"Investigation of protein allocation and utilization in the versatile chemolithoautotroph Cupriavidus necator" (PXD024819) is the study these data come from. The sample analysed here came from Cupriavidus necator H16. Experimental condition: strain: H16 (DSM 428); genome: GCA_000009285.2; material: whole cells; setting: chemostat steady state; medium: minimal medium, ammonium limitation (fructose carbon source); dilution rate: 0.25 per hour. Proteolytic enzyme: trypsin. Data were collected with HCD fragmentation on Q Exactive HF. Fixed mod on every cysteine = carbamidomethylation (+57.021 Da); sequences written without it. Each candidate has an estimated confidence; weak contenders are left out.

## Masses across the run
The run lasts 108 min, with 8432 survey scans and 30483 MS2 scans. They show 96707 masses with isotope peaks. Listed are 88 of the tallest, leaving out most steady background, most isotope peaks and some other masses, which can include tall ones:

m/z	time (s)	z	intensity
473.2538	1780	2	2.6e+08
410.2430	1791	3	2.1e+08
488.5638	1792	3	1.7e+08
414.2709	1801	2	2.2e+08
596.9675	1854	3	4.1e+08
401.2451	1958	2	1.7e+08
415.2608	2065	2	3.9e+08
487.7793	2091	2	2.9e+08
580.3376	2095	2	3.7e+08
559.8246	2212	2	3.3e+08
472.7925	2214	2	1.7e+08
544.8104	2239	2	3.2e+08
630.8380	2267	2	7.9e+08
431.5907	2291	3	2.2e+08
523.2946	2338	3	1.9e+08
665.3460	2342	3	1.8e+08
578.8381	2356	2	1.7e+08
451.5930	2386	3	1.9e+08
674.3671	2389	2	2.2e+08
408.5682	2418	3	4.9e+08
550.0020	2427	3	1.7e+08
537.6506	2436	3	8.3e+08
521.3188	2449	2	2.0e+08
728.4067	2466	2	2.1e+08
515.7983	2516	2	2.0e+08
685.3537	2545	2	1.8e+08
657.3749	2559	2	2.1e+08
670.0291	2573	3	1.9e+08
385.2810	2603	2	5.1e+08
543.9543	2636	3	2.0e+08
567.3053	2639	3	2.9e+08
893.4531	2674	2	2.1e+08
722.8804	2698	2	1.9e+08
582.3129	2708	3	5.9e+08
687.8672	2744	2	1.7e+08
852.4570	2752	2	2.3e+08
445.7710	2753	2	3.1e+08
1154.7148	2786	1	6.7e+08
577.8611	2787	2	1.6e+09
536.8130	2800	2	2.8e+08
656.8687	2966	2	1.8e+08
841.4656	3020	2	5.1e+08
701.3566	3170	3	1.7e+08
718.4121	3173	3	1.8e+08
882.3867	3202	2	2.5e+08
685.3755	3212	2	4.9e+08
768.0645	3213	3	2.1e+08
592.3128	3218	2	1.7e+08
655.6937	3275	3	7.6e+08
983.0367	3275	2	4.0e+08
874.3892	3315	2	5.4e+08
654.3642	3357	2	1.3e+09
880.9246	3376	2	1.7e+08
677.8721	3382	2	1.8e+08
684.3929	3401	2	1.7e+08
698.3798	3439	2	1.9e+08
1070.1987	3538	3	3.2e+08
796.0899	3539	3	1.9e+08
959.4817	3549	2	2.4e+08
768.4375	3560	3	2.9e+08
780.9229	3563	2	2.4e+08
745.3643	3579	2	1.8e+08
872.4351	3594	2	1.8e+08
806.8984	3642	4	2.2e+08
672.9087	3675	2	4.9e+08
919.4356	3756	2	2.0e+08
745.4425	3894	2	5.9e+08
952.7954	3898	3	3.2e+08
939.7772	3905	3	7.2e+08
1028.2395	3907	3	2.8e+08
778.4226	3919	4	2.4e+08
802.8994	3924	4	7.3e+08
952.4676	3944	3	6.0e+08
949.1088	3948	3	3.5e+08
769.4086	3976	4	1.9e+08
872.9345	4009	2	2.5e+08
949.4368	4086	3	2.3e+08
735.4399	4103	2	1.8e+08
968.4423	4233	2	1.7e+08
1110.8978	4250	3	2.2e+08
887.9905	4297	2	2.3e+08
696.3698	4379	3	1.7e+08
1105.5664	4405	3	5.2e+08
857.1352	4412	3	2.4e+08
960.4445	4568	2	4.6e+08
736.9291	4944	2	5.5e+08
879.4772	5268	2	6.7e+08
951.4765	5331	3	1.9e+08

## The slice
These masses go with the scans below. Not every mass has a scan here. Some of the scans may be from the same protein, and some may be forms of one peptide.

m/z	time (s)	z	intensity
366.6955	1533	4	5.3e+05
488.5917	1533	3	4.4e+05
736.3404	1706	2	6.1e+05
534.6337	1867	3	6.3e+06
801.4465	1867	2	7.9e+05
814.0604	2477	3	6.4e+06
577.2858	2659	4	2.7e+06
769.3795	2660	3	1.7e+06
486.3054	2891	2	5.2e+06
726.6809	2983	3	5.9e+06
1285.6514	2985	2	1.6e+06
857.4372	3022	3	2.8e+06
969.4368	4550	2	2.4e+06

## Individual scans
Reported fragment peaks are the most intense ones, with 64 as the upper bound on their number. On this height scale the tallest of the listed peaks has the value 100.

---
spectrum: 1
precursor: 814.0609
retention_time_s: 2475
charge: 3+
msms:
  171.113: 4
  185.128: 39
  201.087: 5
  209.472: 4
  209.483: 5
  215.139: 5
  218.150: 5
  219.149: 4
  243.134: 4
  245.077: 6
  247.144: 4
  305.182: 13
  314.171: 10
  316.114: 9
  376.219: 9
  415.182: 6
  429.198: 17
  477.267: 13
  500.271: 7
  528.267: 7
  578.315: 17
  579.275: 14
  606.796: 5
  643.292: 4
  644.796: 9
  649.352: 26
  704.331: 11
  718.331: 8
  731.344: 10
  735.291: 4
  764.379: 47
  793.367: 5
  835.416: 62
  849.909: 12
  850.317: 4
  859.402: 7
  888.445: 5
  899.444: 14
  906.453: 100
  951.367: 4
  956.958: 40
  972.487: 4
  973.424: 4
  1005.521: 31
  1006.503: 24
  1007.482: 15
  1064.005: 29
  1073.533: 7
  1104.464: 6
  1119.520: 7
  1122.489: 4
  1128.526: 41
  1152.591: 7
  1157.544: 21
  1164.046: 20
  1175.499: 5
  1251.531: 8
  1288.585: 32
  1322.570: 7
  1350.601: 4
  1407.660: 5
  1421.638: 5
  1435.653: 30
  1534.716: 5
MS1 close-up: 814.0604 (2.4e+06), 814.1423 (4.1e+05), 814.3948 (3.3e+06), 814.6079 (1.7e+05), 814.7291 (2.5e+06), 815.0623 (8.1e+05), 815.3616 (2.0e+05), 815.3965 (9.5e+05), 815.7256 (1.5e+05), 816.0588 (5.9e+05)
Assigned peaks: 171.113 internal VA, 185.128 b2, 201.087 internal AE, 218.150 y2, 219.149 internal FV-CO, 245.077 internal ED, 247.144 internal FV, 305.182 y3, 314.171 b3, 316.114 internal AED, 376.219 y4, 415.182 internal AEDV, 429.198 b4, 477.267 y5, 500.271 a5, 528.267 b5, 578.315 y6, 579.275 b11^2, 643.292 b6, 644.796 b12^2, 649.352 y7, 718.331 b13^2, 764.379 y8, 835.416 y9, 849.909 y17^2, 888.445 y10-H2O, 899.444 y18^2, 906.453 y10, 956.958 y19^2, 1005.521 y11, 1064.005 y21^2, 1119.520 y22-H2O^2, 1128.526 y22^2, 1152.591 y12, 1157.544 b11, 1164.046 y23^2, 1288.585 b12, 1407.660 a13, 1435.653 b13, 1534.716 b14
Interpretation: LAEDVDVSRGDMFVAADATTASAK
Assignment confidence: 99%

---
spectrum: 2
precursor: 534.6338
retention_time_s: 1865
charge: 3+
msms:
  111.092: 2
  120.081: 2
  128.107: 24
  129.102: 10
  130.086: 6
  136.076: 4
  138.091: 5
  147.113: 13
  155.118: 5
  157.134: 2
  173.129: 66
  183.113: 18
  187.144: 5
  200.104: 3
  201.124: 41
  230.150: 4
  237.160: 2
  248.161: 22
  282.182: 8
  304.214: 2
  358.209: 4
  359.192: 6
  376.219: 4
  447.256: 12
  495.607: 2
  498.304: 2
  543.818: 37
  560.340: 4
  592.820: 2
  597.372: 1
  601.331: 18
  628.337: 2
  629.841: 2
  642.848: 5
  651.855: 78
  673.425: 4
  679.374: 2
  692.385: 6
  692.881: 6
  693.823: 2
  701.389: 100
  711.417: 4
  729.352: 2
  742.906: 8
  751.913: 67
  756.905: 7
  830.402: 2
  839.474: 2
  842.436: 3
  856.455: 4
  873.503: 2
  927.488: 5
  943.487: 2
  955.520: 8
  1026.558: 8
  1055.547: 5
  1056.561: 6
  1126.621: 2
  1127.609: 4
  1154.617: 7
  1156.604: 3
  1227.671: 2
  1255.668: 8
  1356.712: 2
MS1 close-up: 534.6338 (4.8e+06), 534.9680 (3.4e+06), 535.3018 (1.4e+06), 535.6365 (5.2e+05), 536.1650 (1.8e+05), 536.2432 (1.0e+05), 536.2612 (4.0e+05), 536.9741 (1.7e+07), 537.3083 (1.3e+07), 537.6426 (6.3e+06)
Assigned peaks: 129.102 y1-H2O, 130.086 y1-NH3, 147.113 y1, 173.129 a2, 183.113 b2-H2O, 200.104 internal AQ, 201.124 b2, 230.150 y2-H2O, 248.161 y2, 282.182 b3-H2O, 358.209 y3-H2O, 359.192 y3-NH3, 376.219 y3, 447.256 y4, 543.818 y10^2, 560.340 y5, 592.820 y11-NH3^2, 601.331 y11^2, 642.848 y12-H2O^2, 651.855 y12^2, 673.425 y6, 692.385 y13-H2O^2, 692.881 y13-NH3^2, 701.389 y13^2, 742.906 y14-H2O^2, 751.913 y14^2, 873.503 y8
Interpretation: VTVTDGRAELLAQTK
Assignment confidence: 99%

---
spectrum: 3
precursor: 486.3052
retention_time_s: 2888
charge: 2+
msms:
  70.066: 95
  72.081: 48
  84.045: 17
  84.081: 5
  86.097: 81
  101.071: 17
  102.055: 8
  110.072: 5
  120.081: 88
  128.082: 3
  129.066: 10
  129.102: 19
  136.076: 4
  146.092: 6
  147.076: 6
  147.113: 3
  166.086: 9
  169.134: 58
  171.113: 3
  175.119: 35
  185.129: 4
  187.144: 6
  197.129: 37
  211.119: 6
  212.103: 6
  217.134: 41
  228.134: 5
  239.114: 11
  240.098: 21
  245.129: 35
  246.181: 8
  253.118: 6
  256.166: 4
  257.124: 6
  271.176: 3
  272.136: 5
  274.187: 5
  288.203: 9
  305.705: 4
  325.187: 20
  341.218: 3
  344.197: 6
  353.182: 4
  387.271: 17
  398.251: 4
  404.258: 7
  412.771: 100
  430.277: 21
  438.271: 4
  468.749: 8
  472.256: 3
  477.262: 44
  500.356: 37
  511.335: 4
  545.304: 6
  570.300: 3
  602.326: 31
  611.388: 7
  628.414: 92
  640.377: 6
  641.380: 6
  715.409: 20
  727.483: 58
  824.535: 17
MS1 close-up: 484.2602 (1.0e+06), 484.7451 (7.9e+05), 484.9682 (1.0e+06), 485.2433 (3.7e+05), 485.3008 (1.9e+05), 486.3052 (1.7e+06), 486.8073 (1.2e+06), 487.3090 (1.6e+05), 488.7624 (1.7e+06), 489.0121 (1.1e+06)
Assigned peaks: 70.066 immonium P, 72.081 immonium V, 84.045 immonium Q-NH3, 86.097 immonium L/I, 101.071 immonium Q, 120.081 immonium F, 169.134 internal PV-CO, 175.119 y1, 197.129 internal PV, 217.134 a2, 228.134 internal VQ, 245.129 b2, 271.176 y2-NH3, 288.203 y2, 325.187 internal PVQ, 341.218 internal VQL, 344.197 b3, 387.271 y3, 404.258 y7-NH3^2, 412.771 y7^2, 438.271 internal PVQL, 472.256 b4, 500.356 y4, 611.388 y5-NH3, 628.414 y5, 727.483 y6, 824.535 y7
Interpretation: FPVQLVIR
Assignment confidence: 99%

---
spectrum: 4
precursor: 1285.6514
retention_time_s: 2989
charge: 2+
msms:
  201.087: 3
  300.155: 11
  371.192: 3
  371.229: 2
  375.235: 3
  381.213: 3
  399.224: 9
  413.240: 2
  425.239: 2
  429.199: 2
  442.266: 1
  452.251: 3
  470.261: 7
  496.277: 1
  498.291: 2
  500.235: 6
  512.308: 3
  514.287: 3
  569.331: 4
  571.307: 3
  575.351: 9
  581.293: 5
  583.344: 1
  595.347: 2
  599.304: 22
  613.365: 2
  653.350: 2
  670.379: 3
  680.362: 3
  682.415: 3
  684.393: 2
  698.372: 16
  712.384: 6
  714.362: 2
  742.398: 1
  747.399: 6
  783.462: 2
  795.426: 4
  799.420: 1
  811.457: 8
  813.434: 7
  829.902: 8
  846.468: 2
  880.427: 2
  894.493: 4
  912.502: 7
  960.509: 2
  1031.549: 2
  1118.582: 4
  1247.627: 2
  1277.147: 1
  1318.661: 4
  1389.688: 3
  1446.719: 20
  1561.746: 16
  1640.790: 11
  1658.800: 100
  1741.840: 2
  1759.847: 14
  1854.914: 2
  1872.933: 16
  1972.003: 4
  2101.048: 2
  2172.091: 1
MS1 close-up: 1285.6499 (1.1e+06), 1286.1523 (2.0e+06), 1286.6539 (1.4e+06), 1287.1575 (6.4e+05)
Assigned peaks: 201.087 b2, 300.155 b3, 371.229 a4, 375.235 y3, 381.213 b4-H2O, 399.224 b4, 413.240 internal AEVL, 442.266 a5, 452.251 b5-H2O, 470.261 b5, 571.307 a6, 575.351 y5, 581.293 b6-H2O, 599.304 b6, 670.379 a7, 680.362 b7-H2O, 698.372 b7, 747.399 y7, 783.462 a8, 811.457 b8, 829.902 y17^2, 846.468 y8, 880.427 y18^2, 894.493 b9-H2O, 912.502 b9, 960.509 y9, 1031.549 y10, 1118.582 y11, 1247.627 y12, 1277.147 p-NH3^2, 1318.661 y13, 1389.688 y14, 1446.719 y15, 1561.746 y16, 1640.790 y17-H2O, 1658.800 y17, 1741.840 y18-H2O, 1759.847 y18, 1854.914 y19-H2O, 1872.933 y19, 1972.003 y20, 2101.048 y21, 2172.091 y22
Interpretation: EAVVAEVLTPN(+0.98)GAAESANVGDTVTVR
Assignment confidence: 99%

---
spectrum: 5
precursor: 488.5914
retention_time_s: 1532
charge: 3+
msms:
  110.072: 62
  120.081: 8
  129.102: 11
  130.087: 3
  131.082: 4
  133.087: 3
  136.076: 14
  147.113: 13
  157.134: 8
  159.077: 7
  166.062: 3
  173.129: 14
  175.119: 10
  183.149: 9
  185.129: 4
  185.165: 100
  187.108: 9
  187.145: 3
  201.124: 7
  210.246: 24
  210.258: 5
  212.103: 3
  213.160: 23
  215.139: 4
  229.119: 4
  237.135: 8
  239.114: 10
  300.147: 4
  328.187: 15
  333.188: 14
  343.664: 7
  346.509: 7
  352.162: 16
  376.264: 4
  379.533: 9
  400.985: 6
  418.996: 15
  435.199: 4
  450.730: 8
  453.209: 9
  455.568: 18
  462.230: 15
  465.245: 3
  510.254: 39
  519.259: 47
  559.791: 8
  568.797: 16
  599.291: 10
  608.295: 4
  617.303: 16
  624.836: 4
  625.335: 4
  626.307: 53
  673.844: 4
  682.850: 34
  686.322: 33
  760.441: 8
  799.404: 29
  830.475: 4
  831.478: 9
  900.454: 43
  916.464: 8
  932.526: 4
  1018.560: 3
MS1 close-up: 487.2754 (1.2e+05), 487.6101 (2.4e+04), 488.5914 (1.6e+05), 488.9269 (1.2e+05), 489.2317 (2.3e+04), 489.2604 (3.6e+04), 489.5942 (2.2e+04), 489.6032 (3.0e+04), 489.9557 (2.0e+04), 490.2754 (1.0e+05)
Assigned peaks: 110.072 immonium H, 131.082 internal TG-CO, 159.077 internal TG, 173.129 internal LS-CO, 175.119 y1, 185.165 a2, 187.145 internal TL-CO, 201.124 internal LS, 213.160 b2, 215.139 internal TL, 229.119 internal LD, 237.135 internal VH, 239.114 internal HT, 300.147 y5^2, 328.187 b3, 333.188 y3, 343.664 y6^2, 352.162 internal DVH, 379.533 y10^3, 450.730 y8^2, 453.209 internal DVHT, 455.568 y12^3, 462.230 y4, 465.245 internal LDVH, 510.254 y9-H2O^2, 519.259 y9^2, 559.791 y10-H2O^2, 568.797 y10^2, 599.291 y5, 617.303 y11-H2O^2, 626.307 y11^2, 673.844 y12-H2O^2, 682.850 y12^2, 686.322 y6, 760.441 b7-H2O, 799.404 y7, 900.454 y8
Interpretation: VLDVHTLSHETGR
Assignment confidence: 99%

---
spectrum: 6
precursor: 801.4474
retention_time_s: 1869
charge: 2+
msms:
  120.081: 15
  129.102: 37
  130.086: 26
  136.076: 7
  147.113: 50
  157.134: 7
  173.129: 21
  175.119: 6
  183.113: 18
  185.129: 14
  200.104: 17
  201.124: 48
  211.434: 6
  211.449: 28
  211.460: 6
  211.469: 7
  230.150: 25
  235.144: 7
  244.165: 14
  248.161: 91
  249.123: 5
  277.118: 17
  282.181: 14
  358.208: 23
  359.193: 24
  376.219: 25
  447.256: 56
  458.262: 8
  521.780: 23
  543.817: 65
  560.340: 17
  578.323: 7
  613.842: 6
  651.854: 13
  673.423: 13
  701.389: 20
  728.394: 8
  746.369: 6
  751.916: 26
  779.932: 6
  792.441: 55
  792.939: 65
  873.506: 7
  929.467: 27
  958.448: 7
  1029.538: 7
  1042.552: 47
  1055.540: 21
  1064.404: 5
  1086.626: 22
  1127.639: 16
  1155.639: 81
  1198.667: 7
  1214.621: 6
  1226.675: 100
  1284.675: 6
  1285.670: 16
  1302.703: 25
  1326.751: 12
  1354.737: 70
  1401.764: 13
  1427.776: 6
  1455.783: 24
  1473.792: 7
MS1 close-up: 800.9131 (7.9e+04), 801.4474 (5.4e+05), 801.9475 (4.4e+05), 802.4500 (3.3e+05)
Same neutral mass as scan 2, at another charge and at about the same time. The peaks in common include scan 2's y4, y5, y6, y8, y10^2, y12^2, y13^2 and y14^2.
Assigned peaks: 129.102 y1-H2O, 130.086 y1-NH3, 147.113 y1, 157.134 internal LA-CO, 173.129 a2, 183.113 b2-H2O, 185.129 internal LA, 200.104 internal AQ, 201.124 b2, 230.150 y2-H2O, 248.161 y2, 282.181 b3-H2O, 358.208 y3-H2O, 359.193 y3-NH3, 376.219 y3, 447.256 y4, 521.780 b10^2, 543.817 y10^2, 560.340 y5, 578.323 b11^2, 613.842 b12^2, 651.854 y12^2, 673.423 y6, 701.389 y13^2, 728.394 b14^2, 751.916 y14^2, 792.441 p-H2O^2, 792.939 p-NH3^2, 873.506 y8, 929.467 b9, 1042.552 b10, 1086.626 y10, 1127.639 a11, 1155.639 b11, 1226.675 b12, 1285.670 y12-NH3, 1302.703 y12, 1354.737 b13, 1401.764 y13, 1455.783 b14
Interpretation: VTVTDGRAELLAQTK
Assignment confidence: 99%

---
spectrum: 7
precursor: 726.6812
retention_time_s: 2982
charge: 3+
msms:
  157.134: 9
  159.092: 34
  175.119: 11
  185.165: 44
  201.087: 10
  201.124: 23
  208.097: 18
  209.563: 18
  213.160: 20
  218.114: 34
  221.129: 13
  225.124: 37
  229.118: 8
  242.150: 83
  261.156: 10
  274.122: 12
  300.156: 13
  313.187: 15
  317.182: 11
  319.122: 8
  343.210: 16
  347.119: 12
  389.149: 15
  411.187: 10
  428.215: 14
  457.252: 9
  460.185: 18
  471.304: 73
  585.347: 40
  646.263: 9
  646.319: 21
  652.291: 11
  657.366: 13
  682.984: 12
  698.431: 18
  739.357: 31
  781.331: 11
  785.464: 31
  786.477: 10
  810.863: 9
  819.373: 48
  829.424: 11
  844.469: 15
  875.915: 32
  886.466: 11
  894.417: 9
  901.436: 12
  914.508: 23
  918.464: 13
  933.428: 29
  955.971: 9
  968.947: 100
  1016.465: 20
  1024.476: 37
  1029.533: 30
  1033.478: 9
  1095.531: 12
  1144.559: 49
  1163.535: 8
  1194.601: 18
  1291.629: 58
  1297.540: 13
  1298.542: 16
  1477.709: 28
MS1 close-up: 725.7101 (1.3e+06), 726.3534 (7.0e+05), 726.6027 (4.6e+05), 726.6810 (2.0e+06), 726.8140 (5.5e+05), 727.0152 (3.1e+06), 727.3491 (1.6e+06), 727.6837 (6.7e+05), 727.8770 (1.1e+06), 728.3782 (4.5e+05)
Assigned peaks: 159.092 immonium W, 201.124 internal SL, 225.124 b2-NH3, 229.118 internal DL, 242.150 b2, 274.122 internal LC, 300.156 internal ADL, 313.187 b3, 319.122 internal CW-CO, 347.119 internal CW, 389.149 internal DLC, 411.187 b4-NH3, 428.215 b4, 460.185 internal ADLC, 471.304 y4, 585.347 y5, 646.319 y11^2, 698.431 y6, 739.357 y12^2, 785.464 y7, 810.863 y13-NH3^2, 819.373 y13^2, 875.915 y14^2, 914.508 y8, 933.428 y15^2, 968.947 y16^2, 1016.465 b17^2, 1029.533 y9, 1144.559 y10, 1291.629 y11, 1477.709 y12
Interpretation: LQADLCWFDDESLNPARK
Assignment confidence: 99%

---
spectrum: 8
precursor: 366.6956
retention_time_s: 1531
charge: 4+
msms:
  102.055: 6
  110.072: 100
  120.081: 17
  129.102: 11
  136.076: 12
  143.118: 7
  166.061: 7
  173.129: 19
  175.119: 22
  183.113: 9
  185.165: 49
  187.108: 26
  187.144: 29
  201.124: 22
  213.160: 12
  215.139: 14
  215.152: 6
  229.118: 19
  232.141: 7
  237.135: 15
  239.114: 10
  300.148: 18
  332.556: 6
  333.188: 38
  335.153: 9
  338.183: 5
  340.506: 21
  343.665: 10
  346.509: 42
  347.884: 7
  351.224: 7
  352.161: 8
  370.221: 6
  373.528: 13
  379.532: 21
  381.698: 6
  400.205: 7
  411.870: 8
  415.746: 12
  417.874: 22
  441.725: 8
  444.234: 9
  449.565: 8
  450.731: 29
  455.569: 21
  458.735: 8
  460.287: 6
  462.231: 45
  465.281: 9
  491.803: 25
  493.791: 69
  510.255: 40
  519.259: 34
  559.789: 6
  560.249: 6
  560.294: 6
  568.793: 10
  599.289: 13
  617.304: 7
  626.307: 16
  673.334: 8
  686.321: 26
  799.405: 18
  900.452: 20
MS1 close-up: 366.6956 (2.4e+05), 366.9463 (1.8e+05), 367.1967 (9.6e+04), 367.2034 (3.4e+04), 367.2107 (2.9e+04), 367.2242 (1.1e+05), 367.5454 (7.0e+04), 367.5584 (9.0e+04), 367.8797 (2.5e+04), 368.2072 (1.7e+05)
The same neutral mass as scan 5, in a different charge state and at about the same time. Recurring here: that scan's y7, y8, y8^2, y9^2, y10^2, y10^3, y11^2 and y12^3.
Assigned peaks: 102.055 immonium E, 110.072 immonium H, 173.129 internal LS-CO, 175.119 y1, 183.113 internal LS-H2O, 185.165 a2, 187.144 internal TL-CO, 201.124 internal LS, 213.160 b2, 215.139 internal TL, 229.118 internal LD, 232.141 y2, 237.135 internal VH, 239.114 internal HT, 300.148 y5^2, 333.188 y3, 335.153 y6-NH3^2, 338.183 internal VHT, 343.665 y6^2, 346.509 y9^3, 352.161 internal DVH, 379.532 y10^3, 400.205 y7^2, 417.874 y11^3, 441.725 y8-H2O^2, 450.731 y8^2, 455.569 y12^3, 462.231 y4, 510.255 y9-H2O^2, 519.259 y9^2, 559.789 y10-H2O^2, 560.294 y10-H2O^2 M+1, 568.793 y10^2, 599.289 y5, 617.304 y11-H2O^2, 626.307 y11^2, 686.321 y6, 799.405 y7, 900.452 y8
Interpretation: VLDVHTLSHETGR
Assignment confidence: 99%

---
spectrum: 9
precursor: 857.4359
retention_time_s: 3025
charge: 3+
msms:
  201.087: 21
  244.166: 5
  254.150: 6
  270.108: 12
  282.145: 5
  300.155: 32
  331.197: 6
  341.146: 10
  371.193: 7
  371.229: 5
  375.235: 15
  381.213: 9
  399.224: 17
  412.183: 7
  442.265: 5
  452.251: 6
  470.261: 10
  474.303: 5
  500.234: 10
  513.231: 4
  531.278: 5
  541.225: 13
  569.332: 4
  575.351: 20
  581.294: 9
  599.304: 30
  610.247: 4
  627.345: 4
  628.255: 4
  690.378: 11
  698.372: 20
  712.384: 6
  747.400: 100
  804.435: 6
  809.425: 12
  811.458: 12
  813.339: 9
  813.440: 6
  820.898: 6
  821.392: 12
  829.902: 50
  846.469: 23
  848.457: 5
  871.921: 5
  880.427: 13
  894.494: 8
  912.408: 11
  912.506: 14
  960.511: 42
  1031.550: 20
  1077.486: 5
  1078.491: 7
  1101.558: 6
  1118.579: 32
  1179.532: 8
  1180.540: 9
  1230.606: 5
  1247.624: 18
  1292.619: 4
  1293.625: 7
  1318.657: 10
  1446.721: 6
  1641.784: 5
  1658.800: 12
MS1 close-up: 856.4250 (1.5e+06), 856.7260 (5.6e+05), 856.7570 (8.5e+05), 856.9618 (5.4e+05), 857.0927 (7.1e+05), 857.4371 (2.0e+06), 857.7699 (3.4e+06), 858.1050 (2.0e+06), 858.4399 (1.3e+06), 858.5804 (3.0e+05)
The same neutral mass as scan 4, in a different charge state. Recurring here: scan 4's y10, y11, y12, y13, y15, y17, y17^2 and y18^2.
Assigned peaks: 201.087 b2, 270.108 internal PN(+0.98)G, 282.145 b3-H2O, 300.155 b3, 341.146 internal PN(+0.98)GA, 371.229 a4, 375.235 y3, 381.213 b4-H2O, 399.224 b4, 412.183 internal PN(+0.98)GAA, 442.265 a5, 452.251 b5-H2O, 470.261 b5, 474.303 y4, 541.225 internal PN(+0.98)GAAE, 575.351 y5, 581.294 b6-H2O, 599.304 b6, 690.378 y6, 698.372 b7, 747.400 y7, 811.458 b8, 820.898 y17-H2O^2, 821.392 y17-NH3^2, 829.902 y17^2, 846.469 y8, 871.921 y18-NH3^2, 880.427 y18^2, 894.494 b9-H2O, 912.506 b9, 960.511 y9, 1031.550 y10, 1101.558 y11-NH3, 1118.579 y11, 1230.606 y12-NH3, 1247.624 y12, 1318.657 y13, 1446.721 y15, 1641.784 y17-NH3, 1658.800 y17
Interpretation: EAVVAEVLTPN(+0.98)GAAESANVGDTVTVR
Assignment confidence: 90%

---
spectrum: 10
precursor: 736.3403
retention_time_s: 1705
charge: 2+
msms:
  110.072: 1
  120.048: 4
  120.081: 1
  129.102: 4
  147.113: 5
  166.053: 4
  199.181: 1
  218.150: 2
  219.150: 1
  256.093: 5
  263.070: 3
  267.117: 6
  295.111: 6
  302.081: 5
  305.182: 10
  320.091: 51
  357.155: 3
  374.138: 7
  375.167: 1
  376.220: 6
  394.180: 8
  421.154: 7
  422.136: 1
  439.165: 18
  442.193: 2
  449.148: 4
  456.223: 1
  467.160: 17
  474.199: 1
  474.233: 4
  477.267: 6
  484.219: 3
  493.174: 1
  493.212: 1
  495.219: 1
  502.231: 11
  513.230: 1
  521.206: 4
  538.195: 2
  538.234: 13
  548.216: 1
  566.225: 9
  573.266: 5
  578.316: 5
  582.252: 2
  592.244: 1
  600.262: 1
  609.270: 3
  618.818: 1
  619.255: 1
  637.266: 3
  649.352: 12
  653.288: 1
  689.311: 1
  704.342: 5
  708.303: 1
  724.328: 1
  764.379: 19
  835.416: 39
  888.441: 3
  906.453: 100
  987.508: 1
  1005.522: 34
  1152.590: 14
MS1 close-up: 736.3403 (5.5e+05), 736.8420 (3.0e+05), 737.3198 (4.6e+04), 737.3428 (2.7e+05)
Compared with scan 1, the neutral mass is about 968.49 Da lighter. The peaks in common include scan 1's y5, y6, y7, y8, y9, y10, y11 and y12. Moved by the same mass: scan 1's b12 to 320.091 (b3 here), b13 to 467.160 (b4 here), b14 to 566.225 (b5 here).
Assigned peaks: 120.081 immonium F, 129.102 y1-H2O, 147.113 y1, 218.150 y2, 256.093 b3-CH4SO, 263.070 internal DM(+15.99), 267.117 internal M(+15.99)F-CO, 295.111 internal M(+15.99)F, 302.081 b3-H2O, 305.182 y3, 320.091 b3, 376.220 y4, 394.180 internal M(+15.99)FV, 439.165 a4, 449.148 b4-H2O, 467.160 b4, 477.267 y5, 502.231 b5-CH4SO, 538.234 a5, 548.216 b5-H2O, 566.225 b5, 573.266 b6-CH4SO, 578.316 y6, 609.270 a6, 619.255 b6-H2O, 637.266 b6, 649.352 y7, 704.342 p-CH4SO^2, 708.303 b7, 764.379 y8, 835.416 y9, 888.441 y10-H2O, 906.453 y10, 987.508 y11-H2O, 1005.522 y11, 1152.590 y12
Interpretation: GDM(+15.99)FVAADATTASAK
Assignment confidence: 99%

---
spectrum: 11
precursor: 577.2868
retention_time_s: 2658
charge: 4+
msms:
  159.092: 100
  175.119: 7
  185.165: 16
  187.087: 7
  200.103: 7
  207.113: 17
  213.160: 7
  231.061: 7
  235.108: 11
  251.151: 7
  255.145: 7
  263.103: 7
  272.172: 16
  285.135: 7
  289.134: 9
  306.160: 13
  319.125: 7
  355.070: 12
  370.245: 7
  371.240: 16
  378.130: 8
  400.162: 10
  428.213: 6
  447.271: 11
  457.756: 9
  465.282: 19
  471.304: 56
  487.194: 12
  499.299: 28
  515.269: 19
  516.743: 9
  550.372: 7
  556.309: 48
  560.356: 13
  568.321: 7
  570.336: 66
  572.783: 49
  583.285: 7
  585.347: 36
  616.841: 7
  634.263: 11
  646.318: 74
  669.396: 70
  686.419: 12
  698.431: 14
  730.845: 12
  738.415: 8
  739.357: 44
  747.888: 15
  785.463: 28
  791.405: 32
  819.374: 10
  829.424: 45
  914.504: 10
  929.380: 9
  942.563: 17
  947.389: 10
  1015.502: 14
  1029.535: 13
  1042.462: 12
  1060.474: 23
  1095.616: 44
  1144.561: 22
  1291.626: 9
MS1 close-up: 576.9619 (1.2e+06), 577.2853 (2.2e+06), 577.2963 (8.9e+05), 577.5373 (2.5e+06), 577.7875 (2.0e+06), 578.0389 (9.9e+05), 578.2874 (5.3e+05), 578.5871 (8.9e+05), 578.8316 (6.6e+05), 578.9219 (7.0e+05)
Against scan 7, the neutral mass is about 128.10 Da heavier. Shared peaks include that scan's y7, y8, y9, y10, y11, y11^2, y12^2 and y13^2. Shifted by that mass: scan 7's b2 to 370.245 (b3 here), b4 to 556.309 (b5 here).
Assigned peaks: 159.092 immonium W, 200.103 internal QA, 231.061 internal DD, 235.108 internal FD-CO, 263.103 internal FD, 370.245 b3, 378.130 internal FDD, 428.213 internal LQAD, 457.756 y8^2, 471.304 y4, 515.269 y9^2, 556.309 b5, 568.321 y5-NH3, 572.783 y10^2, 585.347 y5, 646.318 y11^2, 669.396 b6, 698.431 y6, 730.845 y12-NH3^2, 739.357 y12^2, 785.463 y7, 819.374 y13^2, 829.424 b7, 914.504 y8, 1015.502 b8, 1029.535 y9, 1144.561 y10, 1291.626 y11
Interpretation: KLQADLCWFDDESLNPARK
Assignment confidence: 99%

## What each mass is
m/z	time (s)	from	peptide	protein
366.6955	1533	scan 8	VLDVHTLSHETGR	cysN1
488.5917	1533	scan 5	VLDVHTLSHETGR	cysN1
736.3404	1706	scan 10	GDM(+15.99)FVAADATTASAK	cysN1
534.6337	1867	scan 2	VTVTDGRAELLAQTK	cysN1
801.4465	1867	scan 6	VTVTDGRAELLAQTK	cysN1
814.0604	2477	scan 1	LAEDVDVSRGDMFVAADATTASAK	cysN1
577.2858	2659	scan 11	KLQADLCWFDDESLNPARK	cysN1
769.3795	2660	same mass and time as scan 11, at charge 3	KLQADLCWFDDESLNPARK	cysN1
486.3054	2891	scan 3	FPVQLVIR	cysN1
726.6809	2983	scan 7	LQADLCWFDDESLNPARK	cysN1
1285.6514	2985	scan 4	EAVVAEVLTPN(+0.98)GAAESANVGDTVTVR	cysN1
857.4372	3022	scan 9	EAVVAEVLTPN(+0.98)GAAESANVGDTVTVR	cysN1
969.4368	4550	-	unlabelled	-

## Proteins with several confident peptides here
- Scans 1, 2, 3, 4, 5, 6, 7, 8, 9, 10 and 11: 8 peptides of sulfate adenylyltransferase (cysN1, Q0K7F0). These scans cover residues 125-139, 239-246, 281-349 and 369-381 of its 434 residues.